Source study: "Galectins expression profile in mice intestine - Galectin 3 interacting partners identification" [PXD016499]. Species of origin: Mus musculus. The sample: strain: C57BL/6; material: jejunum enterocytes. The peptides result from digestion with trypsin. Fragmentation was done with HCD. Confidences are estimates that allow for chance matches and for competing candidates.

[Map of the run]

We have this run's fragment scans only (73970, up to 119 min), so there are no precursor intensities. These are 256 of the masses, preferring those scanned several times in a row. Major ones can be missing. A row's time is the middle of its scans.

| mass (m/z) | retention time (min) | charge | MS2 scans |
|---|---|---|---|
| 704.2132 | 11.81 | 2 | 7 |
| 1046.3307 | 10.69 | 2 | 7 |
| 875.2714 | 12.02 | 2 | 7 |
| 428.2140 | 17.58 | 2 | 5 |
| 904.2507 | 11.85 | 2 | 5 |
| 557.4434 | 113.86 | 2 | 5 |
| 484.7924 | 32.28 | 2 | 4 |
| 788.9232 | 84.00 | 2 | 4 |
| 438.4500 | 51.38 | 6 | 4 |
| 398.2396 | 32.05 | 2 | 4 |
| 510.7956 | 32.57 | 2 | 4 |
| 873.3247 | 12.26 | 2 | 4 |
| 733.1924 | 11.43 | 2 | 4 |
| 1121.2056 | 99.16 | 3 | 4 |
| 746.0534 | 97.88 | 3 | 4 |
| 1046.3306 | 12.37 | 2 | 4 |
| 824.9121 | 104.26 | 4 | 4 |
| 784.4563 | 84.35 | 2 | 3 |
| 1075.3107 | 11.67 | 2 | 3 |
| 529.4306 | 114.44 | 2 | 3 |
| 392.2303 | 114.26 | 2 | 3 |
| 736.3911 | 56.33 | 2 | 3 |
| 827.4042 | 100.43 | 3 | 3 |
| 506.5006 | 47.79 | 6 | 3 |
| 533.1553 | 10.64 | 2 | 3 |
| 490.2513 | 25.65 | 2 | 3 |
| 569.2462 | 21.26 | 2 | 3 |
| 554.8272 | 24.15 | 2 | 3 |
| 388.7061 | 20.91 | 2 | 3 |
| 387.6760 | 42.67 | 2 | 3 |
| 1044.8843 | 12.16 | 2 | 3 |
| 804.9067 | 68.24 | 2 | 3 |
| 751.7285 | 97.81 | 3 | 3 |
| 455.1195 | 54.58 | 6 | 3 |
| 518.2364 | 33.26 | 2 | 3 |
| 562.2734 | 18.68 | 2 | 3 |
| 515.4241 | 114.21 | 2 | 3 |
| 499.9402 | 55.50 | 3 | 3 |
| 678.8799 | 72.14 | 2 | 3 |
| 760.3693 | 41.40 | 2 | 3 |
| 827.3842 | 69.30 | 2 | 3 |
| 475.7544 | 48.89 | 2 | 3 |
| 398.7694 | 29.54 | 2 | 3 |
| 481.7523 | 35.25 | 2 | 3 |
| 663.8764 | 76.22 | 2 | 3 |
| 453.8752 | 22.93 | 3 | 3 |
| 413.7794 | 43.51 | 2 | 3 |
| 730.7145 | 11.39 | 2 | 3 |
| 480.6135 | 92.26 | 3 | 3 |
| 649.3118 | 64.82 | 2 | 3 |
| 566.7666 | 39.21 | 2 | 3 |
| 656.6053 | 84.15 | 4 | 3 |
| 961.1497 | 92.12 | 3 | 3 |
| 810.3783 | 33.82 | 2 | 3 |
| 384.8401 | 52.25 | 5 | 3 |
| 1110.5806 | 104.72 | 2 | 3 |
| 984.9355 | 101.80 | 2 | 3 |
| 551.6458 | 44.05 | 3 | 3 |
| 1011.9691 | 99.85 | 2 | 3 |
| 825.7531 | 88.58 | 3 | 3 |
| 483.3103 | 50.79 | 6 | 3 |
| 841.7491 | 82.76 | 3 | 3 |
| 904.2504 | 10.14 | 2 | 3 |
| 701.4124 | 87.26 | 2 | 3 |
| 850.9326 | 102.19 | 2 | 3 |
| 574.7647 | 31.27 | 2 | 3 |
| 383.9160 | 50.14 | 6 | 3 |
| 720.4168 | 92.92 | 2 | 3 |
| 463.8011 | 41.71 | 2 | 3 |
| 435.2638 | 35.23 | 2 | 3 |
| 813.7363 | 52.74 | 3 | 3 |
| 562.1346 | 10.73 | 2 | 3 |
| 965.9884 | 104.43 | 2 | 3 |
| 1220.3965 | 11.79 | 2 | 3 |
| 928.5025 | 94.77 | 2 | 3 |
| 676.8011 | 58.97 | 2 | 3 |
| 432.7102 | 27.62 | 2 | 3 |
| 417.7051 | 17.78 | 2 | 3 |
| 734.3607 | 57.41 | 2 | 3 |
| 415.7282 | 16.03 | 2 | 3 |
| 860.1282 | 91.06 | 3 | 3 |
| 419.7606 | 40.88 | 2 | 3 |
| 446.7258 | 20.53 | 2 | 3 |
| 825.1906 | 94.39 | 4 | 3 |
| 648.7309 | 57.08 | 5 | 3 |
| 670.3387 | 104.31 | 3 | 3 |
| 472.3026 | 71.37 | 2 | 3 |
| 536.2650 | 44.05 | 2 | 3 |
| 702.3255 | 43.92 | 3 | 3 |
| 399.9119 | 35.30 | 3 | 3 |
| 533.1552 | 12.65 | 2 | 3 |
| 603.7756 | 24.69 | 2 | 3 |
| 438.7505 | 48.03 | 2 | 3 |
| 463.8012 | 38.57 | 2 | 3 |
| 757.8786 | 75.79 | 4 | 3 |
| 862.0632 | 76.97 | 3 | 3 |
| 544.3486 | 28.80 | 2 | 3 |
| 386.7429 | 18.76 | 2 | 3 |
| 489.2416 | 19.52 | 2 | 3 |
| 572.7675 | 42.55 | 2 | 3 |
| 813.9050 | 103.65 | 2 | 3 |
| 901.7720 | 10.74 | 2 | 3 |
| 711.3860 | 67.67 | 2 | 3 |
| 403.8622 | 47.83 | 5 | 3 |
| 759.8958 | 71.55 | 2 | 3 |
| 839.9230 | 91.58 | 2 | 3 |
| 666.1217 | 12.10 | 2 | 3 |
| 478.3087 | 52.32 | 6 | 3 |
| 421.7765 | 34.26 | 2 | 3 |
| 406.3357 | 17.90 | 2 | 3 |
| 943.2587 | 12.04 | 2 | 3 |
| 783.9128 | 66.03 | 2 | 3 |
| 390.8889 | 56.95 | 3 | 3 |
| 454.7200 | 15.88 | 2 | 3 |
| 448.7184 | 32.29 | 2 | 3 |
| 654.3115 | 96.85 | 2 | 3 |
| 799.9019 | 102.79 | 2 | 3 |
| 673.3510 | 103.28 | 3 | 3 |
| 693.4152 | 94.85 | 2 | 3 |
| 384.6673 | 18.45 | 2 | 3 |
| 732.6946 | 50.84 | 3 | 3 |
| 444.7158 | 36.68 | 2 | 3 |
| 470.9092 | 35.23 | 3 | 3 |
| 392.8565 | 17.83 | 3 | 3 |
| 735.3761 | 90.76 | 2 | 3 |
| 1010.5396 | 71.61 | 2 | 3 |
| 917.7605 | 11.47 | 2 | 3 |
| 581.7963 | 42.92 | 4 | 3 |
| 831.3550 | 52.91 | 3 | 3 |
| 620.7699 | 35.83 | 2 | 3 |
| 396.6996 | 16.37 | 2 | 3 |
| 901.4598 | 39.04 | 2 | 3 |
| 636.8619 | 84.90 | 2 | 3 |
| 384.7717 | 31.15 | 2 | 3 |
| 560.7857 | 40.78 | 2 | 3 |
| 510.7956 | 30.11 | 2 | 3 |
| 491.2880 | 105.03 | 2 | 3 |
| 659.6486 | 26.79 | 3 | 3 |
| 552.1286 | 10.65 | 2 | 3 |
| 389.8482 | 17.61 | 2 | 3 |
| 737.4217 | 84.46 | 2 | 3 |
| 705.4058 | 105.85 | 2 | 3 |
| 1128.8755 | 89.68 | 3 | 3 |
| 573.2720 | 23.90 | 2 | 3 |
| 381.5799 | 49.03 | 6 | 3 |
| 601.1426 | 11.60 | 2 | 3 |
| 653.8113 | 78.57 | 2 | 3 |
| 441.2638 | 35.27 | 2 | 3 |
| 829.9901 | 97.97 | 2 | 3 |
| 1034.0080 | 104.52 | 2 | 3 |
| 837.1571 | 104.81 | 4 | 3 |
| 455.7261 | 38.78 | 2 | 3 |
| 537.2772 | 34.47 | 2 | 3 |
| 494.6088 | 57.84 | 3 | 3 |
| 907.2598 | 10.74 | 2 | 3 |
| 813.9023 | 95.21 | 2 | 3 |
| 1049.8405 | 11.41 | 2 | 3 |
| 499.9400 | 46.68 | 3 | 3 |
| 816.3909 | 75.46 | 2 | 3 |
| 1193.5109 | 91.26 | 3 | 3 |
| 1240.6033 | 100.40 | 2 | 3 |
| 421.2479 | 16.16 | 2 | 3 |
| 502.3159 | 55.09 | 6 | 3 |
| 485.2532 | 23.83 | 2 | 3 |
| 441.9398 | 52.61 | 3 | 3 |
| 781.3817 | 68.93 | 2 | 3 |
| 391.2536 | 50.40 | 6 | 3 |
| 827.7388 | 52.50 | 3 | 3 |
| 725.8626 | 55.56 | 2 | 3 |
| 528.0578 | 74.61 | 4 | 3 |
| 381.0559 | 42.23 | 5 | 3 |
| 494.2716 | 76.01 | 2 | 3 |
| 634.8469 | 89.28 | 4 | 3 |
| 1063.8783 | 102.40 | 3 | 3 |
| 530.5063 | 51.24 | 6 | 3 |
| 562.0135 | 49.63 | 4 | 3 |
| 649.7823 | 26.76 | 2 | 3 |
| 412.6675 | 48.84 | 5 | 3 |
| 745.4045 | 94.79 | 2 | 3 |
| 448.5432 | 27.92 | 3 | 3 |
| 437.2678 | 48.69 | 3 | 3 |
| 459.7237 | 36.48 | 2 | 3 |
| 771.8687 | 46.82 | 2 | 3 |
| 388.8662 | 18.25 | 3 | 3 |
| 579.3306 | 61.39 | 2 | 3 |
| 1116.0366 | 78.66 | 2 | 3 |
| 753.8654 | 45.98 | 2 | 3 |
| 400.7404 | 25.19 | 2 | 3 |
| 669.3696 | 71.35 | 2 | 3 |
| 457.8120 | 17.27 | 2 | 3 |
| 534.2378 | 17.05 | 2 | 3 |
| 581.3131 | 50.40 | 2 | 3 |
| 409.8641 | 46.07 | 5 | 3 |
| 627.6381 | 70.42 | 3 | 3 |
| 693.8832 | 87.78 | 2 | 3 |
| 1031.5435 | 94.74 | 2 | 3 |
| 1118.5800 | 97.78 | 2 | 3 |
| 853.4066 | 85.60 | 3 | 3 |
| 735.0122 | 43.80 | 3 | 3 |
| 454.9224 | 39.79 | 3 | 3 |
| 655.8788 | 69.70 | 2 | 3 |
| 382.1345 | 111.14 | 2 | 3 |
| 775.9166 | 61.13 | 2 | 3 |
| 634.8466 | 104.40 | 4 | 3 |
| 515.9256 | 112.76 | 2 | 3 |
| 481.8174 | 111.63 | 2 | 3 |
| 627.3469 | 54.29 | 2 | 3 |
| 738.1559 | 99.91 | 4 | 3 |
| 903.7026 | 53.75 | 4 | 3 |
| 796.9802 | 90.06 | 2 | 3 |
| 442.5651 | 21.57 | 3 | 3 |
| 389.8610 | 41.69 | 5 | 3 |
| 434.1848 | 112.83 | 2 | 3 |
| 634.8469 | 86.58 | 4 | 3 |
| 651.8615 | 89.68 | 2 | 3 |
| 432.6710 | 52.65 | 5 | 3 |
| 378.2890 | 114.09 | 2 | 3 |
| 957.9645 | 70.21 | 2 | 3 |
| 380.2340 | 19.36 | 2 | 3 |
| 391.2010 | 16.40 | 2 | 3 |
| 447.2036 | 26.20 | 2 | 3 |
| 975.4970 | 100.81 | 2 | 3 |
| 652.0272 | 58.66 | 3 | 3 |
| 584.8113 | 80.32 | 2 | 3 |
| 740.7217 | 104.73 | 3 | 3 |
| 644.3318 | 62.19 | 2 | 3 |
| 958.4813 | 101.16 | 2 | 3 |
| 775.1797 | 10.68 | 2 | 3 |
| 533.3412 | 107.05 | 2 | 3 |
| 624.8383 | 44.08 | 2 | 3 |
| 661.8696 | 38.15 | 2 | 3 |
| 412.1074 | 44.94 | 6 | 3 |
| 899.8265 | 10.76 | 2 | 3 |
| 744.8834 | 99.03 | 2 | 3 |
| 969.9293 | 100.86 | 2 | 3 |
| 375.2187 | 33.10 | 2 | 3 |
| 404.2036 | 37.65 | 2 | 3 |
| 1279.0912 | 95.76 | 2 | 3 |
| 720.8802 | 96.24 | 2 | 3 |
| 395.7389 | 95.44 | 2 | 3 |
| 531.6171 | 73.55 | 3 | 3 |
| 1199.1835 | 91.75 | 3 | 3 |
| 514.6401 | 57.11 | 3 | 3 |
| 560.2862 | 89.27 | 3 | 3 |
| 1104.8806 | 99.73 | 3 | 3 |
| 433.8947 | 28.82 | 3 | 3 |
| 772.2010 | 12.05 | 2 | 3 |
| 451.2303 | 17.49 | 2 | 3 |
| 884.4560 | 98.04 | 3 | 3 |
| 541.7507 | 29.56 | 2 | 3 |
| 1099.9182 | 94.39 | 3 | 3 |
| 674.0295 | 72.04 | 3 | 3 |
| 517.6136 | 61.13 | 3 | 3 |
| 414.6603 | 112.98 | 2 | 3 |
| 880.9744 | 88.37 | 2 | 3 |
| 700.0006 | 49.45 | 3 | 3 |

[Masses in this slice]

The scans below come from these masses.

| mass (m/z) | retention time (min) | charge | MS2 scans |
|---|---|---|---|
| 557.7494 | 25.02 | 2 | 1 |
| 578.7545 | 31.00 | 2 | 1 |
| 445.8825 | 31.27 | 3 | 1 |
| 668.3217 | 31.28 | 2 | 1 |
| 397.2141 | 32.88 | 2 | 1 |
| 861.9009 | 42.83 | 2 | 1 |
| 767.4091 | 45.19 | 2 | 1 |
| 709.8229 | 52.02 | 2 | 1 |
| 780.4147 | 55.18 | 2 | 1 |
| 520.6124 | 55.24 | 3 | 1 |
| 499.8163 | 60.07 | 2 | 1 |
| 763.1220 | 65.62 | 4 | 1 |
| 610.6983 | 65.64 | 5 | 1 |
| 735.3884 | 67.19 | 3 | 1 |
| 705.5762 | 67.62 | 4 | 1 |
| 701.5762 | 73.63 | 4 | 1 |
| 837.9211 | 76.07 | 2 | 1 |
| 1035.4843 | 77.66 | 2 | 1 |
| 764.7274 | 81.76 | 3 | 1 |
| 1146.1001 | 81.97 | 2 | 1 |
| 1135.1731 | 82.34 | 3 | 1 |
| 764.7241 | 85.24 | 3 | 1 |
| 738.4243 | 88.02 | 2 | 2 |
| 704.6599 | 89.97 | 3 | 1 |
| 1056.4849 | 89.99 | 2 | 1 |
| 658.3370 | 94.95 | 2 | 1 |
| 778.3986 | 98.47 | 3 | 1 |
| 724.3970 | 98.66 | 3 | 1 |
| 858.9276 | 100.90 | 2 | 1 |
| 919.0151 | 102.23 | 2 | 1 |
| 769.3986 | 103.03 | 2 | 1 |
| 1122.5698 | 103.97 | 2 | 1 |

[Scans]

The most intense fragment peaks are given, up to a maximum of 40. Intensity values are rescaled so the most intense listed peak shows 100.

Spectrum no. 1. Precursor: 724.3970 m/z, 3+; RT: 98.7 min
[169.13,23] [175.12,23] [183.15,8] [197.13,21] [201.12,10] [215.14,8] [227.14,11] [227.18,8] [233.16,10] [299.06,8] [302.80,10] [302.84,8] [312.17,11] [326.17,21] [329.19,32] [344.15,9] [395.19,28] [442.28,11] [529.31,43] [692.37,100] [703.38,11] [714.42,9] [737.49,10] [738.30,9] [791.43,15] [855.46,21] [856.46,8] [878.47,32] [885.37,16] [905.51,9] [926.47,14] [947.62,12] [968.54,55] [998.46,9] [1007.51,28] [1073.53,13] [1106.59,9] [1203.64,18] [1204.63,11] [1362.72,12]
What it could be:
- FPNLSRPRPVSQRMSRSR (low)
Fragment matches:
m/z 175.12: y1
m/z 1007.51: y8
m/z 1106.59: y9
m/z 1203.64: y10
m/z 968.54: b8
m/z 1362.72: b12-NH3

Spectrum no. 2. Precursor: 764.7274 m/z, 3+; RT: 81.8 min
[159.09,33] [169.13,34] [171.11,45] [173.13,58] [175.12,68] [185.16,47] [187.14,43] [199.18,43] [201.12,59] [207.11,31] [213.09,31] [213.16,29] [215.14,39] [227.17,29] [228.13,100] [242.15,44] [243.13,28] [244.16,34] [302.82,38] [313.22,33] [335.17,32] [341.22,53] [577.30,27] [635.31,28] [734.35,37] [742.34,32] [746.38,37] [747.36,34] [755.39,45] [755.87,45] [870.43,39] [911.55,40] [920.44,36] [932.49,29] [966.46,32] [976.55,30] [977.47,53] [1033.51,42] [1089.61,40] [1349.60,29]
What it could be:
- VAGLLVLNYSNDYN(deam)HWLATK (medium)
Fragment matches:
m/z 870.43: y7
m/z 1033.51: y8
m/z 1349.60: y11
m/z 171.11: b2
m/z 228.13: b3
m/z 341.22: b4
m/z 313.22: a4
m/z 242.15: internal-AGL
m/z 159.09: imm(W)

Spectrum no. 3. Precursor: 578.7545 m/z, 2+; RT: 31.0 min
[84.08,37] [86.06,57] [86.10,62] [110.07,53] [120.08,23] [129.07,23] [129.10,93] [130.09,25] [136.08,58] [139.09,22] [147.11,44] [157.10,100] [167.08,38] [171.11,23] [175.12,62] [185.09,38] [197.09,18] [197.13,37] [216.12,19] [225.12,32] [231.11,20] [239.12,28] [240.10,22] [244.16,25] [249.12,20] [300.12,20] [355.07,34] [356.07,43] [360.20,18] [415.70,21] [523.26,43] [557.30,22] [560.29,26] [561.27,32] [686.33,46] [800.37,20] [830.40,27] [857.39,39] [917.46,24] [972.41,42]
What it could be:
- (ac)-AADGNYYNAR (fairly high)
Fragment matches:
m/z 175.12: y1
m/z 360.20: y3
m/z 523.26: y4
m/z 686.33: y5
m/z 800.37: y6
m/z 857.39: y7
m/z 972.41: y8
m/z 185.09: b2
m/z 300.12: b3
m/z 167.08: b2-H2O
m/z 86.06: a1
m/z 157.10: a2
m/z 136.08: imm(Y)

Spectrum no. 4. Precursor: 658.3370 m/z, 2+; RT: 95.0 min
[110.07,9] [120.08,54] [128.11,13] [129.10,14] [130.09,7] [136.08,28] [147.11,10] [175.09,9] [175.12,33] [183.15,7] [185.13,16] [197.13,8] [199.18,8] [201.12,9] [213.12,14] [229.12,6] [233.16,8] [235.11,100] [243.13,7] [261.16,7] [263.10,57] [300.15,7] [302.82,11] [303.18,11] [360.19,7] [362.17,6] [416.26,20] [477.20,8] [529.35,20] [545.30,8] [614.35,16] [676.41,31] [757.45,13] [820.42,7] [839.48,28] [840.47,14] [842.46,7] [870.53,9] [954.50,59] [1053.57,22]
What it could be:
- DFVDYFLIQR (high)
Fragment matches:
m/z 175.12: y1
m/z 303.18: y2
m/z 416.26: y3
m/z 529.35: y4
m/z 676.41: y5
m/z 839.48: y6
m/z 954.50: y7
m/z 1053.57: y8
m/z 263.10: b2
m/z 362.17: b3
m/z 477.20: b4
m/z 235.11: a2
m/z 233.16: internal-FL-CO
m/z 261.16: internal-FL
m/z 120.08: imm(F)
m/z 136.08: imm(Y)

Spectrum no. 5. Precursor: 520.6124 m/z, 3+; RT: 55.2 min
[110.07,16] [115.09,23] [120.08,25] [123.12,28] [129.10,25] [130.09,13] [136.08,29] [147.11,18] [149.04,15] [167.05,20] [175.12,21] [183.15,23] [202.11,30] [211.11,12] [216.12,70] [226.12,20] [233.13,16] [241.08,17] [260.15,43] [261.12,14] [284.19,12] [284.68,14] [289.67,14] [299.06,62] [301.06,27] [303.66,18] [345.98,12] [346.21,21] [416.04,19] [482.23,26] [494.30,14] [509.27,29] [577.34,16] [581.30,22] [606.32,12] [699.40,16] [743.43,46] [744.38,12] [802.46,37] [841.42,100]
What it could be:
- (+26)-EKPQPIPYVYGSR (fairly high)
Fragment matches:
m/z 175.12: y1
m/z 482.23: y4
m/z 581.30: y5
m/z 841.42: y7
m/z 509.27: b4
m/z 606.32: b5
m/z 303.66: b5++
m/z 136.08: imm(Y)

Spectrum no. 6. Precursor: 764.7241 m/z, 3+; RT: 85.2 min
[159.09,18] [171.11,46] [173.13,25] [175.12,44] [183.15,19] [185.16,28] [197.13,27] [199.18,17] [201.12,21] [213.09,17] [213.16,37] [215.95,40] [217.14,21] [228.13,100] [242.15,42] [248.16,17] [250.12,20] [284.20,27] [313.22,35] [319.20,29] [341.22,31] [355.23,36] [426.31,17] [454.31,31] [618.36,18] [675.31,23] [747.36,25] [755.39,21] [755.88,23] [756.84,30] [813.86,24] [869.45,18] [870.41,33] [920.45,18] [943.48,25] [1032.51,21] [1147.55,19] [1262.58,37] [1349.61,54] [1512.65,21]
What it could be:
- VAGLLVLNYSN(deam)DYNHWLATK (high)
Fragment matches:
m/z 248.16: y2
m/z 319.20: y3
m/z 618.36: y5
m/z 869.45: y7
m/z 1147.55: y9
m/z 1262.58: y10
m/z 1349.61: y11
m/z 675.31: y11++
m/z 756.84: y12++
m/z 813.86: y13++
m/z 870.41: y14++
m/z 171.11: b2
m/z 228.13: b3
m/z 341.22: b4
m/z 454.31: b5
m/z 313.22: a4
m/z 426.31: a5
m/z 185.16: internal-LV-CO
m/z 213.16: internal-LV
m/z 242.15: internal-AGL
m/z 284.20: internal-GLL
m/z 355.23: internal-AGLL
m/z 159.09: imm(W)

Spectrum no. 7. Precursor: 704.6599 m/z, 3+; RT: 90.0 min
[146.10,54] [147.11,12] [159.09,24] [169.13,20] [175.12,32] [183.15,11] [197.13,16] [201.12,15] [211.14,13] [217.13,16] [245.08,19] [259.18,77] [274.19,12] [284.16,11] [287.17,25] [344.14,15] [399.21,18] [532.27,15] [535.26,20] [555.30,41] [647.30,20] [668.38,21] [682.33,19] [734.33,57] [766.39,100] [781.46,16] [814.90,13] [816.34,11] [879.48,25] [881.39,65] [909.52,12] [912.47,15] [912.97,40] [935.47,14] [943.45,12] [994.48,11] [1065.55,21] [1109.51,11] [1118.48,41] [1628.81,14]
What it could be:
- (ac)-HNIQFSSFDIFSDEEVR (medium)
Fragment matches:
m/z 175.12: y1
m/z 274.19: y2
m/z 532.27: y4
m/z 647.30: y5
m/z 734.33: y6
m/z 881.39: y7
m/z 994.48: y8
m/z 1109.51: y9
m/z 535.26: b4
m/z 682.33: b5
m/z 1118.48: b9

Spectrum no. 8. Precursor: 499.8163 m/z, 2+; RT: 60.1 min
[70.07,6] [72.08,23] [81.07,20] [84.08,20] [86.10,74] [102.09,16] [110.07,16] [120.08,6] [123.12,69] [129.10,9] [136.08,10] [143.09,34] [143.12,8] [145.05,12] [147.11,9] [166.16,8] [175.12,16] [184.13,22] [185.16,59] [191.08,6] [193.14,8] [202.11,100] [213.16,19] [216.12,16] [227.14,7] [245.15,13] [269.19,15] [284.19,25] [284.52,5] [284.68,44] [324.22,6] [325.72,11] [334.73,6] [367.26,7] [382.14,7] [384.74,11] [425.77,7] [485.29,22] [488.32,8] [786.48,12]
What it could be:
- VILNVEALK (fairly high)
Fragment matches:
m/z 147.11: y1
m/z 786.48: y7
m/z 213.16: b2
m/z 129.10: y1-H2O
m/z 384.74: y7-H2O++
m/z 185.16: a2
m/z 72.08: imm(V)
m/z 84.08: imm(K-NH3)
m/z 86.10: imm(L/I)

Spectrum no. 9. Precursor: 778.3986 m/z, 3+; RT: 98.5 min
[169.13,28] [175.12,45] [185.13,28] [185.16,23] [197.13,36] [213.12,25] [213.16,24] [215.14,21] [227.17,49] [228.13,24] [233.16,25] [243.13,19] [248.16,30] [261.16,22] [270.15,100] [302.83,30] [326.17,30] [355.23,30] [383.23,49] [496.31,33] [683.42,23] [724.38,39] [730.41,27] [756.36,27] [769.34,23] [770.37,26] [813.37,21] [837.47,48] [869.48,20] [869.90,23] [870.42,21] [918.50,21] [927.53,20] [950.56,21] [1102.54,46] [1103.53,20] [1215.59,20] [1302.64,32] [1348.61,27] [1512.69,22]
What it could be:
- (ac)-VAGLLVLNYSNDYNHWLATK (low)
Fragment matches:
m/z 248.16: y2
m/z 1348.61: y11
m/z 813.37: y13++
m/z 869.90: y14++
m/z 213.12: b2
m/z 270.15: b3
m/z 383.23: b4
m/z 496.31: b5
m/z 185.13: a2
m/z 355.23: a4

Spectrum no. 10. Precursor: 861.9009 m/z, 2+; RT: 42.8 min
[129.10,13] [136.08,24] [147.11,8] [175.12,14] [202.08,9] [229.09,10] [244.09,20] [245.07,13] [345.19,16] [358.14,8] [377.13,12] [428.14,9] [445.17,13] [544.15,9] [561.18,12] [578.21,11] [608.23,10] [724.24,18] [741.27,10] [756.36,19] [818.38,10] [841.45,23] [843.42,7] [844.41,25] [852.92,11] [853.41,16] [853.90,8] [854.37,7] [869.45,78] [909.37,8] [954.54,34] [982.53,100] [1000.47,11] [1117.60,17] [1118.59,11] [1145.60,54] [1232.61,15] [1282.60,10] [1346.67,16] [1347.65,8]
What it could be:
- TSRPENAIIYSNNED (high)
Fragment matches:
m/z 377.13: y3
m/z 578.21: y5
m/z 741.27: y6
m/z 345.19: b3
m/z 756.36: b7
m/z 869.45: b8
m/z 982.53: b9
m/z 1145.60: b10
m/z 1346.67: b12
m/z 245.07: y2-H2O
m/z 561.18: y5-NH3
m/z 724.24: y6-NH3
m/z 841.45: a8
m/z 954.54: a9
m/z 1117.60: a10
m/z 202.08: internal-SN
m/z 229.09: internal-NN
m/z 244.09: internal-EN
m/z 358.14: internal-NNE
m/z 445.17: internal-SNNE
m/z 136.08: imm(Y)

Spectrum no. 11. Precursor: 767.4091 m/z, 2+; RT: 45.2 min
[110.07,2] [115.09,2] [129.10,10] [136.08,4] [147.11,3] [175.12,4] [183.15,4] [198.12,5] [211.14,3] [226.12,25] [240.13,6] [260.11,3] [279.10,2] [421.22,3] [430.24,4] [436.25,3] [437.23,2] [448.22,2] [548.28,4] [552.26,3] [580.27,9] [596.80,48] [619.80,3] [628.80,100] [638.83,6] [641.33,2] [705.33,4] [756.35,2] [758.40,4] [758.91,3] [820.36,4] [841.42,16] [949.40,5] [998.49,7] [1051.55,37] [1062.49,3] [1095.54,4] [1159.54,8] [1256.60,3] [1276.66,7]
What it could be:
- EKPQPIPYVYGSR (fairly high)
Fragment matches:
m/z 175.12: y1
m/z 841.42: y7
m/z 421.22: y7++
m/z 1051.55: y9
m/z 1276.66: y11
m/z 638.83: y11++
m/z 240.13: b2-H2O
m/z 758.40: precursor-H2O++
m/z 436.25: internal-PQPI
m/z 580.27: internal-PYVYG
m/z 136.08: imm(Y)
Likely also present: YDPPLEDGAM(ox)PSAR (2+), giving b2 279.10, y4 430.24, y7 705.33, y8 820.36, y9 949.40, y10 1062.49, y11 1159.54, y12 1256.60

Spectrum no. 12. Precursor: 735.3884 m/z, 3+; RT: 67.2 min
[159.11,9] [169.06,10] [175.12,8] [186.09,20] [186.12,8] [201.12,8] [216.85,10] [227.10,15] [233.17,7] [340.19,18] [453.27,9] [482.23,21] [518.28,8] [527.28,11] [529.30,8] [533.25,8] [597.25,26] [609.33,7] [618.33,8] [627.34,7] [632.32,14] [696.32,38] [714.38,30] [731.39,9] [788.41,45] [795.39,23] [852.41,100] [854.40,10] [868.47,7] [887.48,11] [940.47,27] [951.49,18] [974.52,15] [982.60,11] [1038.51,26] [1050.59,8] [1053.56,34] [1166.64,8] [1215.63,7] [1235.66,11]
What it could be:
- GQTEGKIPELLSVGVVDSM(ox)TK (high)
Fragment matches:
m/z 482.23: y4
m/z 597.25: y5
m/z 696.32: y6
m/z 795.39: y7
m/z 852.41: y8
m/z 951.49: y9
m/z 1038.51: y10
m/z 186.09: b2
m/z 714.38: b7
m/z 940.47: b9
m/z 1053.56: b10
m/z 527.28: b10++
m/z 1166.64: b11
m/z 627.34: b12++
m/z 533.25: y5-CH4SO
m/z 632.32: y6-CH4SO
m/z 731.39: y7-CH4SO
m/z 788.41: y8-CH4SO
m/z 887.48: y9-CH4SO
m/z 974.52: y10-CH4SO
m/z 169.06: b2-NH3
m/z 518.28: b10-H2O++
m/z 1235.66: b12-H2O
m/z 618.33: b12-H2O++
m/z 186.12: internal-GK
m/z 201.12: internal-LS
m/z 227.10: internal-PE
m/z 340.19: internal-IPE

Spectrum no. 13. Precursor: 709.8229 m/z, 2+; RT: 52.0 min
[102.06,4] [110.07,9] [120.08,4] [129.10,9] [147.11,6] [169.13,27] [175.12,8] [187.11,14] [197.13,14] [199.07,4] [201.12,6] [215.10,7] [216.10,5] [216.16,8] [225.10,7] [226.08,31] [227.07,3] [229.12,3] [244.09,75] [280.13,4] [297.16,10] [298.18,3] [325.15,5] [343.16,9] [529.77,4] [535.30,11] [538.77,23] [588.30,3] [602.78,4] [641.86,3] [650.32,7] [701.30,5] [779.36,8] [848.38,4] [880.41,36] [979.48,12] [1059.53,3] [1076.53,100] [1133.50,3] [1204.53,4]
What it could be:
- DVAGDIFHQ(deam)QC(cam)K (low)
- DVAGDIFHQQ(deam)C(cam)K (very low)
The peaks do not settle the modification site.
Fragment matches (top candidate):
m/z 147.11: y1
m/z 701.30: y5
m/z 848.38: y6
m/z 1133.50: y9
m/z 1204.53: y10
m/z 602.78: y10++
m/z 215.10: b2
m/z 343.16: b4
m/z 129.10: y1-H2O
m/z 325.15: b4-H2O
m/z 187.11: a2
m/z 110.07: imm(H)
m/z 120.08: imm(F)

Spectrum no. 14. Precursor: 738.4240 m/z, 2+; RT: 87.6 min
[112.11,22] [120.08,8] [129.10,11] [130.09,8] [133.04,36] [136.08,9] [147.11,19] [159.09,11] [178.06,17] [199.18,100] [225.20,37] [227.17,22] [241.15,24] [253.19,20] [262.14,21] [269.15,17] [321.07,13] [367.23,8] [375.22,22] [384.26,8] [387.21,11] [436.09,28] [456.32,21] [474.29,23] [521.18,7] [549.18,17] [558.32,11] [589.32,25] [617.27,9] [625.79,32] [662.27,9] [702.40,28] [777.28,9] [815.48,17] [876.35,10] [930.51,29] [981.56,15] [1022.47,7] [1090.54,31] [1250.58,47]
What it could be:
- (+26)-LLNQPNQWPLVK (very low)
Fragment matches:
m/z 147.11: y1
m/z 456.32: y4
m/z 981.56: y8
m/z 253.19: b2
m/z 367.23: b3
m/z 129.10: y1-H2O
m/z 130.09: y1-NH3
m/z 112.11: a1
m/z 225.20: a2
m/z 159.09: imm(W)

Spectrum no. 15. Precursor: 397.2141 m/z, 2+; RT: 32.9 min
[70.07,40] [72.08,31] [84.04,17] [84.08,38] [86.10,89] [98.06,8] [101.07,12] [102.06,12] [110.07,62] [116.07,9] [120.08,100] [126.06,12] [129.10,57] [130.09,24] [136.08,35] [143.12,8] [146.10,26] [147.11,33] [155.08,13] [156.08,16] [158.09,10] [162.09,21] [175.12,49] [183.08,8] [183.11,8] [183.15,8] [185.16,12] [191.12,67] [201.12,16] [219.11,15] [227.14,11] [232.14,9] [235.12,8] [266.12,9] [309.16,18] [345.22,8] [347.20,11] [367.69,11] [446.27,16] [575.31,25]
What it could be:
- AFEVTAR (fairly high)
Fragment matches:
m/z 175.12: y1
m/z 347.20: y3
m/z 446.27: y4
m/z 575.31: y5
m/z 219.11: b2
m/z 158.09: y1-NH3
m/z 191.12: a2
m/z 72.08: imm(V)
m/z 84.04: imm(E-H2O)
m/z 102.06: imm(E)
m/z 120.08: imm(F)

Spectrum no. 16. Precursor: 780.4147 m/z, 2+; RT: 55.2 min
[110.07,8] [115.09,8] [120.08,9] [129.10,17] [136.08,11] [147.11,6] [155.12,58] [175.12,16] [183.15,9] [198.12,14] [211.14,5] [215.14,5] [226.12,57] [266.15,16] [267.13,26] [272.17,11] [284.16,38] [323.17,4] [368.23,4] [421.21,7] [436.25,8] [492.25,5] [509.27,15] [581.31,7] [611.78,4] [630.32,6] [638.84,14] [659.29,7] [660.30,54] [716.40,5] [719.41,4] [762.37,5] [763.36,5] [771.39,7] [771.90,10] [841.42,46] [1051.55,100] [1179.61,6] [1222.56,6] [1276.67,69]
Same neutral mass as scan 5, in a different charge state and at about the same time. Recurring here: scan 5's b4, y1, y5 and y7.
What it could be:
- (+26)-EKPQPIPYVYGSR (fairly high)
Fragment matches:
m/z 175.12: y1
m/z 581.31: y5
m/z 841.42: y7
m/z 421.21: y7++
m/z 1051.55: y9
m/z 1179.61: y10
m/z 1276.67: y11
m/z 638.84: y11++
m/z 284.16: b2
m/z 509.27: b4
m/z 719.41: b6
m/z 630.32: y11-NH3++
m/z 266.15: b2-H2O
m/z 267.13: b2-NH3
m/z 492.25: b4-NH3
m/z 771.90: precursor-NH3++
m/z 183.15: internal-PI-CO
m/z 198.12: internal-PQ-CO
m/z 211.14: internal-PI
m/z 226.12: internal-PQ
m/z 323.17: internal-PQP
m/z 436.25: internal-PQPI
m/z 136.08: imm(Y)

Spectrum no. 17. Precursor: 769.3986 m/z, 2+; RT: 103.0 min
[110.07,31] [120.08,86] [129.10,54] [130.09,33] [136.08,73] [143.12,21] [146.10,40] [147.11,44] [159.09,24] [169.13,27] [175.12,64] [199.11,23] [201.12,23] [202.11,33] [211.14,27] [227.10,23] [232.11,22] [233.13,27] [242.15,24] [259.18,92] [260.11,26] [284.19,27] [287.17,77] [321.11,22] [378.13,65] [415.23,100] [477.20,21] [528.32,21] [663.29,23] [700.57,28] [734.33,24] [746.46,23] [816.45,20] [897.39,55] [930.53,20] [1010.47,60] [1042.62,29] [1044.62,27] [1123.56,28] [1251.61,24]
What it could be:
- (+26)-IFQILYANEGESK (medium)
Fragment matches:
m/z 147.11: y1
m/z 663.29: y6
m/z 734.33: y7
m/z 897.39: y8
m/z 1010.47: y9
m/z 1123.56: y10
m/z 1251.61: y11
m/z 287.17: b2
m/z 415.23: b3
m/z 528.32: b4
m/z 129.10: y1-H2O
m/z 130.09: y1-NH3
m/z 259.18: a2
m/z 242.15: internal-QI
m/z 120.08: imm(F)
m/z 136.08: imm(Y)

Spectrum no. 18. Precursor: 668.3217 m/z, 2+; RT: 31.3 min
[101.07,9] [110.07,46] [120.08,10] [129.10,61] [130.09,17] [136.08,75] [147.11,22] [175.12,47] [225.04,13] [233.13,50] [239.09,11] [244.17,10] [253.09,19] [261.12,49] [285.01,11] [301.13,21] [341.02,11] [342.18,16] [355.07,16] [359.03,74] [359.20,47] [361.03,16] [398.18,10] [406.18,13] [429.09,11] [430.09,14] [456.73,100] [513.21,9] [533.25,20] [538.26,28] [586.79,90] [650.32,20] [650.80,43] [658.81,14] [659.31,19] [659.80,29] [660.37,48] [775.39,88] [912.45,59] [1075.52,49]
What it could be:
- YPYHDSTIPSR (high)
Fragment matches:
m/z 175.12: y1
m/z 359.20: y3
m/z 660.37: y6
m/z 775.39: y7
m/z 912.45: y8
m/z 456.73: y8++
m/z 1075.52: y9
m/z 538.26: y9++
m/z 586.79: y10++
m/z 261.12: b2
m/z 342.18: y3-NH3
m/z 406.18: b3-H2O
m/z 233.13: a2
m/z 659.31: precursor-H2O++
m/z 659.80: precursor-NH3++
m/z 253.09: internal-HD
m/z 301.13: internal-YH
m/z 398.18: internal-PYH
m/z 513.21: internal-PYHD
m/z 110.07: imm(H)
m/z 136.08: imm(Y)

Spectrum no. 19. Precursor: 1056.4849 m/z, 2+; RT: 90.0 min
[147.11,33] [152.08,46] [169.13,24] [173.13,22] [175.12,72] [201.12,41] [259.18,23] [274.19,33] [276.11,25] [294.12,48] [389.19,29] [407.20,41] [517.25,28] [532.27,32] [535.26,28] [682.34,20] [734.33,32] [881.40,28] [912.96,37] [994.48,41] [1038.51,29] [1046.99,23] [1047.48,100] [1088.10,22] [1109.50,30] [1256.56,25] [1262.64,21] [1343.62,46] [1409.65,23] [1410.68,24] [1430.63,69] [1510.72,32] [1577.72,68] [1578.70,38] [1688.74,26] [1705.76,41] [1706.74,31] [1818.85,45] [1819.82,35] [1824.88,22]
What it could be:
- (ac)-HNIQFSSFDIFSDEEVR (fairly high)
Fragment matches:
m/z 175.12: y1
m/z 274.19: y2
m/z 532.27: y4
m/z 734.33: y6
m/z 881.40: y7
m/z 994.48: y8
m/z 1109.50: y9
m/z 1343.62: y11
m/z 1430.63: y12
m/z 1577.72: y13
m/z 1705.76: y14
m/z 1818.85: y15
m/z 294.12: b2
m/z 407.20: b3
m/z 535.26: b4
m/z 1688.74: y14-NH3
m/z 276.11: b2-H2O
m/z 389.19: b3-H2O
m/z 517.25: b4-H2O
m/z 152.08: a1
m/z 1047.48: precursor-H2O++

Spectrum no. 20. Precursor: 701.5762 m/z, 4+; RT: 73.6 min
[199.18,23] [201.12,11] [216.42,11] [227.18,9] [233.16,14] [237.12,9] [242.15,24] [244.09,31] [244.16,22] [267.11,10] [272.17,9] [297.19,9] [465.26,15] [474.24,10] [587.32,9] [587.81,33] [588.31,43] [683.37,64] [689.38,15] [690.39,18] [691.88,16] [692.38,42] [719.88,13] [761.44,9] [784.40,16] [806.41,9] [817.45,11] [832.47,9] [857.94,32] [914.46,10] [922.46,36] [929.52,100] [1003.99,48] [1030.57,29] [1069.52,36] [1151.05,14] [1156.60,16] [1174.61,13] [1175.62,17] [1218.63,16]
What it could be:
- DAGASTYMYEFEYRPSFVSAMRPK (fairly high)
Fragment matches:
m/z 244.16: y2
m/z 689.38: y6
m/z 719.88: y12++
m/z 784.40: y13++
m/z 857.94: y14++
m/z 922.46: y15++
m/z 1003.99: y16++
m/z 1069.52: y17++
m/z 1151.05: y18++
m/z 244.09: b3
Likely also present: ALGMTPAAFSALPR (2+), giving b3 242.15, y2 272.17, b5 474.24, y6 690.39, y8 832.47, y9 929.52, y10 1030.57, y12 1218.63

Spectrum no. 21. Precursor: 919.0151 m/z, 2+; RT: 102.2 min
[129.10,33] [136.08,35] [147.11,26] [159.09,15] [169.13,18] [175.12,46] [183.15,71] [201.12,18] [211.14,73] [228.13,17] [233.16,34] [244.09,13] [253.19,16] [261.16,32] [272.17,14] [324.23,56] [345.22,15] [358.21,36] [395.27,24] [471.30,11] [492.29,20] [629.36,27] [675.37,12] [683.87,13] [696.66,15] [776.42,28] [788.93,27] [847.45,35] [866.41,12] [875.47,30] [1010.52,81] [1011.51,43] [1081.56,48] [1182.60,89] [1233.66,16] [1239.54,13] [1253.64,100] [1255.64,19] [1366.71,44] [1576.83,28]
What it could be:
- LFPLLATAYAFHFLGR (high)
Fragment matches:
m/z 175.12: y1
m/z 345.22: y3
m/z 492.29: y4
m/z 629.36: y5
m/z 776.42: y6
m/z 847.45: y7
m/z 1010.52: y8
m/z 1081.56: y9
m/z 1182.60: y10
m/z 1253.64: y11
m/z 1366.71: y12
m/z 683.87: y12++
m/z 788.93: y14++
m/z 261.16: b2
m/z 358.21: b3
m/z 471.30: b4
m/z 233.16: a2
m/z 183.15: internal-PL-CO
m/z 211.14: internal-PL
m/z 324.23: internal-PLL
m/z 395.27: internal-PLLA
m/z 136.08: imm(Y)

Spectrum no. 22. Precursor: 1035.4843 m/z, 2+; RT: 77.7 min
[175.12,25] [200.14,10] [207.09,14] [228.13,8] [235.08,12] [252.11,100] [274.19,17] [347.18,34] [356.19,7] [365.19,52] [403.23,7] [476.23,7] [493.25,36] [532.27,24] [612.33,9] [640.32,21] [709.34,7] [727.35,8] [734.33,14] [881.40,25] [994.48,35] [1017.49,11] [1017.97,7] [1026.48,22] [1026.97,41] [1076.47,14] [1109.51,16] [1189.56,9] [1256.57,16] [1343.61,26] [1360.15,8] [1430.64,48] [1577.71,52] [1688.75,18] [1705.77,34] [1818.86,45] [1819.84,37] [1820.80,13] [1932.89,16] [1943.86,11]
Against scan 19, this peptide measures about 42.00 Da lighter. Recurring here: that scan's y7, y8, y9, y11, y12, y13, y14 and y15. Shifted by that mass: scan 19's b3 to 365.19, b4 to 493.25.
What it could be:
- HNIQFSSFDIFSDEEVR (high)
Fragment matches:
m/z 175.12: y1
m/z 274.19: y2
m/z 403.23: y3
m/z 532.27: y4
m/z 734.33: y6
m/z 881.40: y7
m/z 994.48: y8
m/z 1109.51: y9
m/z 1256.57: y10
m/z 1343.61: y11
m/z 1430.64: y12
m/z 1577.71: y13
m/z 1705.77: y14
m/z 1818.86: y15
m/z 1932.89: y16
m/z 252.11: b2
m/z 365.19: b3
m/z 493.25: b4
m/z 640.32: b5
m/z 727.35: b6
m/z 1076.47: b9
m/z 1189.56: b10
m/z 1688.75: y14-NH3
m/z 235.08: b2-NH3
m/z 347.18: b3-H2O
m/z 476.23: b4-NH3
m/z 709.34: b6-H2O
m/z 612.33: a5
m/z 1026.48: precursor-H2O++
m/z 1026.97: precursor-NH3++
m/z 200.14: internal-NI-CO
m/z 228.13: internal-NI
m/z 356.19: internal-NIQ

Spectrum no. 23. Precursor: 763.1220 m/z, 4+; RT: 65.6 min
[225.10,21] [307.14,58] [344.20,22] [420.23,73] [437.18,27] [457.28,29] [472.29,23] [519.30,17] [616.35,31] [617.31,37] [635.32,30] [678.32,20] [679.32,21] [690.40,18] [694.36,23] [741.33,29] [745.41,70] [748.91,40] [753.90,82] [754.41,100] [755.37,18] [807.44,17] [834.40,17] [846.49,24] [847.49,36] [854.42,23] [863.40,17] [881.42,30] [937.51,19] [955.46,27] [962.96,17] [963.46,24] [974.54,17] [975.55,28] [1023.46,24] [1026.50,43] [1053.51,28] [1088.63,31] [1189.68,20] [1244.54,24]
What it could be:
- LDHYEKPELSLGSYEYVATLDYC(cam)RK (fairly high)
Fragment matches:
m/z 741.33: y5
m/z 854.42: y6
m/z 955.46: y7
m/z 1026.50: y8
m/z 755.37: y19+++
m/z 881.42: b15++
m/z 962.96: b16++
m/z 963.46: b16++ isotope

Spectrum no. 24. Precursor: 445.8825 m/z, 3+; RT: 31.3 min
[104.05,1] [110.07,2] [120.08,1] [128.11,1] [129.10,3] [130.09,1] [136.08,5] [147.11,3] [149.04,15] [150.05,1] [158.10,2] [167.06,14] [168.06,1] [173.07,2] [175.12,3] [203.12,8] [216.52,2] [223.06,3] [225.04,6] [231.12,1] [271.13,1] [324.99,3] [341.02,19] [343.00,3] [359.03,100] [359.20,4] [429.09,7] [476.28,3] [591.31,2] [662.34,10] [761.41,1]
What it could be:
- YPYHDSTIPSR (low)
Fragment matches:
m/z 175.12: y1
m/z 359.20: y3
m/z 110.07: imm(H)
m/z 136.08: imm(Y)

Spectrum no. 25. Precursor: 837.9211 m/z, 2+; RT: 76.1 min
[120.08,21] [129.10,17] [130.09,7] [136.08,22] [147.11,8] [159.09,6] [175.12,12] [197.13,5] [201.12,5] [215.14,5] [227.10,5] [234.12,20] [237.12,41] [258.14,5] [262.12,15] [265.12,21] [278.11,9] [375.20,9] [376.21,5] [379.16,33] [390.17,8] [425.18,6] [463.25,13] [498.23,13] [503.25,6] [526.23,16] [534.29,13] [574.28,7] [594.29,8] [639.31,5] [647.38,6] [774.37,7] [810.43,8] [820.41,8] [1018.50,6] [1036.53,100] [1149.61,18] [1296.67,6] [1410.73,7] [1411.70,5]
What it could be:
- TYNFLPEYLASTQK (high)
Fragment matches:
m/z 147.11: y1
m/z 376.21: y3
m/z 463.25: y4
m/z 534.29: y5
m/z 647.38: y6
m/z 810.43: y7
m/z 1036.53: y9
m/z 1149.61: y10
m/z 1296.67: y11
m/z 1410.73: y12
m/z 265.12: b2
m/z 379.16: b3
m/z 526.23: b4
m/z 639.31: b5
m/z 129.10: y1-H2O
m/z 130.09: y1-NH3
m/z 258.14: y2-NH3
m/z 237.12: a2
m/z 498.23: a4
m/z 227.10: internal-PE
m/z 234.12: internal-NF-CO
m/z 262.12: internal-NF
m/z 278.11: internal-YN
m/z 375.20: internal-NFL
m/z 390.17: internal-PEY
m/z 425.18: internal-YNF
m/z 503.25: internal-LPEY
m/z 574.28: internal-PEYLA
m/z 120.08: imm(F)
m/z 136.08: imm(Y)

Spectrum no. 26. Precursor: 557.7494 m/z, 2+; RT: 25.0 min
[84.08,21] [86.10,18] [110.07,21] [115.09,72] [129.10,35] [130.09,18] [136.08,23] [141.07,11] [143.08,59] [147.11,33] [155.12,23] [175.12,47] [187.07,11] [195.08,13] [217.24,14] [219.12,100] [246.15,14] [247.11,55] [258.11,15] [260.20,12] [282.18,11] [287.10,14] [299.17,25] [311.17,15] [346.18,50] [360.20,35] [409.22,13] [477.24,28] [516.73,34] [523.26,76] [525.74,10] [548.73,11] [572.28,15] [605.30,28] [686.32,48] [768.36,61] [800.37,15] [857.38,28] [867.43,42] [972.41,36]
Against scan 3, the neutral mass is about 42.01 Da lighter. The peaks in common include that scan's y1, y3, y4, y5, y6, y7 and y8. Moved by the same mass: scan 3's b2 to 143.08, b3 to 258.11.
What it could be:
- AADGNYYNAR (high)
Fragment matches:
m/z 175.12: y1
m/z 246.15: y2
m/z 360.20: y3
m/z 523.26: y4
m/z 686.32: y5
m/z 800.37: y6
m/z 857.38: y7
m/z 972.41: y8
m/z 143.08: b2
m/z 258.11: b3
m/z 115.09: a2
m/z 287.10: internal-DGN
m/z 136.08: imm(Y)
Likely also present: M(ox)VVYQGGTSR (2+), giving b2 247.11, b3 346.18, y5 477.24, y6 605.30, y7 768.36, y8 867.43

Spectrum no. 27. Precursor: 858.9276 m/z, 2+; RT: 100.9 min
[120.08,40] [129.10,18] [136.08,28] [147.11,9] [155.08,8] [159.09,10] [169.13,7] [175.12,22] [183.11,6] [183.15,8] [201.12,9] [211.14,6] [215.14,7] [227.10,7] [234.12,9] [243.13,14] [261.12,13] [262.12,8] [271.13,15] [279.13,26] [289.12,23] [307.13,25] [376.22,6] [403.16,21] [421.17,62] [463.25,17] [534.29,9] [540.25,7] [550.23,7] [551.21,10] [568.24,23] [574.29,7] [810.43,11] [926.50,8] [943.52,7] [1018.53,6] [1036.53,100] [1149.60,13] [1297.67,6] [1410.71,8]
Compared with scan 25, this peptide measures about 42.01 Da heavier. The peaks in common include scan 25's y1, y3, y4, y5, y7, y9, y10 and y12. Shifted by that mass: that scan's b2 to 307.13, b3 to 421.17, b4 to 568.24.
What it could be:
- (ac)-TYNFLPEYLASTQK (medium)
Fragment matches:
m/z 147.11: y1
m/z 376.22: y3
m/z 463.25: y4
m/z 534.29: y5
m/z 810.43: y7
m/z 1036.53: y9
m/z 1149.60: y10
m/z 1410.71: y12
m/z 307.13: b2
m/z 421.17: b3
m/z 568.24: b4
m/z 129.10: y1-H2O
m/z 1018.53: y9-H2O
m/z 289.12: b2-H2O
m/z 403.16: b3-H2O
m/z 550.23: b4-H2O
m/z 551.21: b4-NH3
m/z 279.13: a2
m/z 540.25: a4
m/z 183.15: internal-LP-CO
m/z 211.14: internal-LP
m/z 227.10: internal-PE
m/z 574.29: internal-PEYLA
m/z 120.08: imm(F)
m/z 136.08: imm(Y)

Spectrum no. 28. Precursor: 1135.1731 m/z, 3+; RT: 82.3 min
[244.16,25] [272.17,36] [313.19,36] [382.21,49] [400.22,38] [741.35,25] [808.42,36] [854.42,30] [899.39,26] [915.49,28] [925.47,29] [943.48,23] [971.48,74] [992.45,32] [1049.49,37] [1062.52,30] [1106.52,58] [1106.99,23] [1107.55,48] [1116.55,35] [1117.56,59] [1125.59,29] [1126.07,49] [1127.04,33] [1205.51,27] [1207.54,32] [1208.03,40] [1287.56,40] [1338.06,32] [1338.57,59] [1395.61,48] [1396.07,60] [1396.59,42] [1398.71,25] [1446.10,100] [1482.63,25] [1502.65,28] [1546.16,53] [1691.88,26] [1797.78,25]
What it could be:
- AIQSLTDTC(cam)SDDLSVVTDC(cam)MEHALTAC(cam)HPR (high)
Fragment matches:
m/z 272.17: y2
m/z 741.35: y6
m/z 854.42: y7
m/z 925.47: y8
m/z 1062.52: y9
m/z 1482.63: y12
m/z 1797.78: y15
m/z 899.39: y15++
m/z 992.45: y17++
m/z 1207.54: y21++
m/z 1287.56: y22++
m/z 1338.06: y23++
m/z 1446.10: y25++
m/z 1502.65: y26++
m/z 1546.16: y27++
m/z 313.19: b3
m/z 400.22: b4
m/z 382.21: b4-H2O
m/z 1338.57: y23++ isotope

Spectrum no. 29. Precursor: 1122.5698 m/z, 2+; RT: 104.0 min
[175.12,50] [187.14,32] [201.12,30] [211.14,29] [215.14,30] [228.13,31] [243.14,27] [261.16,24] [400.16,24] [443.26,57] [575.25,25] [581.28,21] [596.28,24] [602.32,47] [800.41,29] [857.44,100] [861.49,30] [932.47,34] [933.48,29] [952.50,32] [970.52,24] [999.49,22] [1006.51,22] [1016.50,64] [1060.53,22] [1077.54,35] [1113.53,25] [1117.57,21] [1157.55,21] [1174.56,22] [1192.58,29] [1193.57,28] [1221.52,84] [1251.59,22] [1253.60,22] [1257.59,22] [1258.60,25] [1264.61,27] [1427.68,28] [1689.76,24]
What it could be:
- TIGGILDFYM(ox)FLGPTPEGATK (fairly high)
Fragment matches:
m/z 602.32: y6
m/z 800.41: y8
m/z 857.44: y9
m/z 970.52: y10
m/z 1117.57: y11
m/z 1264.61: y12
m/z 1427.68: y13
m/z 1689.76: y15
m/z 215.14: b2
m/z 952.50: y10-H2O
m/z 1006.51: y19-H2O++
m/z 187.14: a2
m/z 228.13: internal-IGG

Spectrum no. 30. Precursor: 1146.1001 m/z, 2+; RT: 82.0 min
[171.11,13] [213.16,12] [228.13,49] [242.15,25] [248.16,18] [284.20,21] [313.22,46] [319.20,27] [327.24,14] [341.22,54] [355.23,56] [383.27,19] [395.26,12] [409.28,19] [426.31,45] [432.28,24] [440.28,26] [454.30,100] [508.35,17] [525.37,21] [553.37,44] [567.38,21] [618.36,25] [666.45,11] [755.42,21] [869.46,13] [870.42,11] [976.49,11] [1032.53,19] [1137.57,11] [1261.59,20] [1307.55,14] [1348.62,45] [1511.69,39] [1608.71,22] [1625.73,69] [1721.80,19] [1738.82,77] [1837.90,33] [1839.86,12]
Compared with scan 6, the neutral mass is about 0.96 Da lighter. Shared peaks include scan 6's b2, b3, b4, b5, y2, y3, y5 and y7. Moved by the same mass: that scan's y10 to 1261.59, y11 to 1348.62.
What it could be:
- VAGLLVLNYSNDYNHWLATK (high)
Fragment matches:
m/z 248.16: y2
m/z 319.20: y3
m/z 432.28: y4
m/z 618.36: y5
m/z 755.42: y6
m/z 869.46: y7
m/z 1032.53: y8
m/z 1261.59: y10
m/z 1348.62: y11
m/z 1511.69: y12
m/z 1625.73: y13
m/z 1738.82: y14
m/z 1837.90: y15
m/z 171.11: b2
m/z 228.13: b3
m/z 341.22: b4
m/z 454.30: b5
m/z 553.37: b6
m/z 666.45: b7
m/z 1608.71: y13-NH3
m/z 1721.80: y14-NH3
m/z 313.22: a4
m/z 426.31: a5
m/z 525.37: a6
m/z 213.16: internal-LV
m/z 242.15: internal-AGL
m/z 284.20: internal-GLL
m/z 355.23: internal-AGLL
m/z 383.27: internal-GLLV
m/z 440.28: internal-LVLN

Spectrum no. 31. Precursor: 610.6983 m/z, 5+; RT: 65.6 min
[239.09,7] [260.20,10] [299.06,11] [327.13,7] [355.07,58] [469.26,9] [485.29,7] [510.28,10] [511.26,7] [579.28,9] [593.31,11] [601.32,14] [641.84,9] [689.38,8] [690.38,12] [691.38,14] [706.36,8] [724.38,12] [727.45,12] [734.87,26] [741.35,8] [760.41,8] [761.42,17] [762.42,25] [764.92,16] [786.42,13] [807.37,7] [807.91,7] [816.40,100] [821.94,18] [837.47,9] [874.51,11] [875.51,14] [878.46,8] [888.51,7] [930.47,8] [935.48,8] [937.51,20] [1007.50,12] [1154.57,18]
What it could be:
- LDHYEKPELSLGSYEYVATLDYC(cam)RK (low)
Fragment matches: nothing assigned

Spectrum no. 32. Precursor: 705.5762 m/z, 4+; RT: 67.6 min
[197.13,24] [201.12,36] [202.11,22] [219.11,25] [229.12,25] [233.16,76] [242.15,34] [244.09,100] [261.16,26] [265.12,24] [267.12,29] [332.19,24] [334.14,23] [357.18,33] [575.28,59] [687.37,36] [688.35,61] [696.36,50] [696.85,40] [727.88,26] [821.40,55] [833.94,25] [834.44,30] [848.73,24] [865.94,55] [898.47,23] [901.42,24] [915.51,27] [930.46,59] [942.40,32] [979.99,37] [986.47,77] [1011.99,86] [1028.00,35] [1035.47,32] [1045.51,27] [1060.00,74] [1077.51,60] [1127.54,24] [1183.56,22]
Against scan 20, the neutral mass is about 16.00 Da heavier. The peaks in common include scan 20's b3. Shifted by that mass, divided by the ion's charge: that scan's y12++ to 727.88, y14++ to 865.94, y15++ to 930.46, y16++ to 1011.99, y17++ to 1077.51.
What it could be:
- DAGASTYMYEFEYRPSFVSAM(ox)RPK (fairly high)
Fragment matches:
m/z 727.88: y12++
m/z 865.94: y14++
m/z 930.46: y15++
m/z 1011.99: y16++
m/z 1077.51: y17++
m/z 244.09: b3
m/z 688.35: y6-NH3
m/z 833.94: y14-CH4SO++
m/z 898.47: y15-CH4SO++
m/z 979.99: y16-CH4SO++
m/z 1045.51: y17-CH4SO++
m/z 834.44: y14-CH4SO++ isotope

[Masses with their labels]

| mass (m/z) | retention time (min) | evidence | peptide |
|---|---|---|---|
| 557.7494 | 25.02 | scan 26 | AADGNYYNAR |
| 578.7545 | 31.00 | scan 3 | (ac)-AADGNYYNAR |
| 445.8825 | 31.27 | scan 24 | YPYHDSTIPSR (uncertain) |
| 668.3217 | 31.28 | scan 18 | YPYHDSTIPSR |
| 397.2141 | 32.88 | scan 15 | AFEVTAR |
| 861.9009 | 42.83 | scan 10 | TSRPENAIIYSNNED |
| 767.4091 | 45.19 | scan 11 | EKPQPIPYVYGSR |
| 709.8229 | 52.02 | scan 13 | DVAGDIFHQ(deam)QC(cam)K (only a guess) |
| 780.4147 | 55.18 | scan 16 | (+26)-EKPQPIPYVYGSR |
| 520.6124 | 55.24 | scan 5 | (+26)-EKPQPIPYVYGSR |
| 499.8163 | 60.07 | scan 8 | VILNVEALK |
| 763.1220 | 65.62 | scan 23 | LDHYEKPELSLGSYEYVATLDYC(cam)RK |
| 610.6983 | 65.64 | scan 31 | LDHYEKPELSLGSYEYVATLDYC(cam)RK (uncertain) |
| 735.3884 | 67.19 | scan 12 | GQTEGKIPELLSVGVVDSM(ox)TK |
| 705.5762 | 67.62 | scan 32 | DAGASTYMYEFEYRPSFVSAM(ox)RPK |
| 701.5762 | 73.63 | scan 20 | DAGASTYMYEFEYRPSFVSAMRPK |
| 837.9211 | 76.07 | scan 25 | TYNFLPEYLASTQK |
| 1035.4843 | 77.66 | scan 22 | HNIQFSSFDIFSDEEVR |
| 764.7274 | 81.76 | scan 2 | VAGLLVLNYSNDYN(deam)HWLATK (uncertain) |
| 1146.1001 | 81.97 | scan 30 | VAGLLVLNYSNDYNHWLATK |
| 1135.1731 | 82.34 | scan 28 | AIQSLTDTC(cam)SDDLSVVTDC(cam)MEHALTAC(cam)HPR |
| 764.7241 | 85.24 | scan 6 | VAGLLVLNYSN(deam)DYNHWLATK |
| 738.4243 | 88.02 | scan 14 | (+26)-LLNQPNQWPLVK (only a guess) |
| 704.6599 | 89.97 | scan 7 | (ac)-HNIQFSSFDIFSDEEVR (uncertain) |
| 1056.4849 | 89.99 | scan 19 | (ac)-HNIQFSSFDIFSDEEVR |
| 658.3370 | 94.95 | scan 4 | DFVDYFLIQR |
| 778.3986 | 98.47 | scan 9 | (ac)-VAGLLVLNYSNDYNHWLATK (only a guess) |
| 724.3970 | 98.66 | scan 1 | FPNLSRPRPVSQRMSRSR (uncertain) |
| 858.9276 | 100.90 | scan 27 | (ac)-TYNFLPEYLASTQK (uncertain) |
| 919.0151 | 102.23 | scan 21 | LFPLLATAYAFHFLGR |
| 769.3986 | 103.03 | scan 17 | (+26)-IFQILYANEGESK (uncertain) |
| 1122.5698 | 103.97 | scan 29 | TIGGILDFYM(ox)FLGPTPEGATK |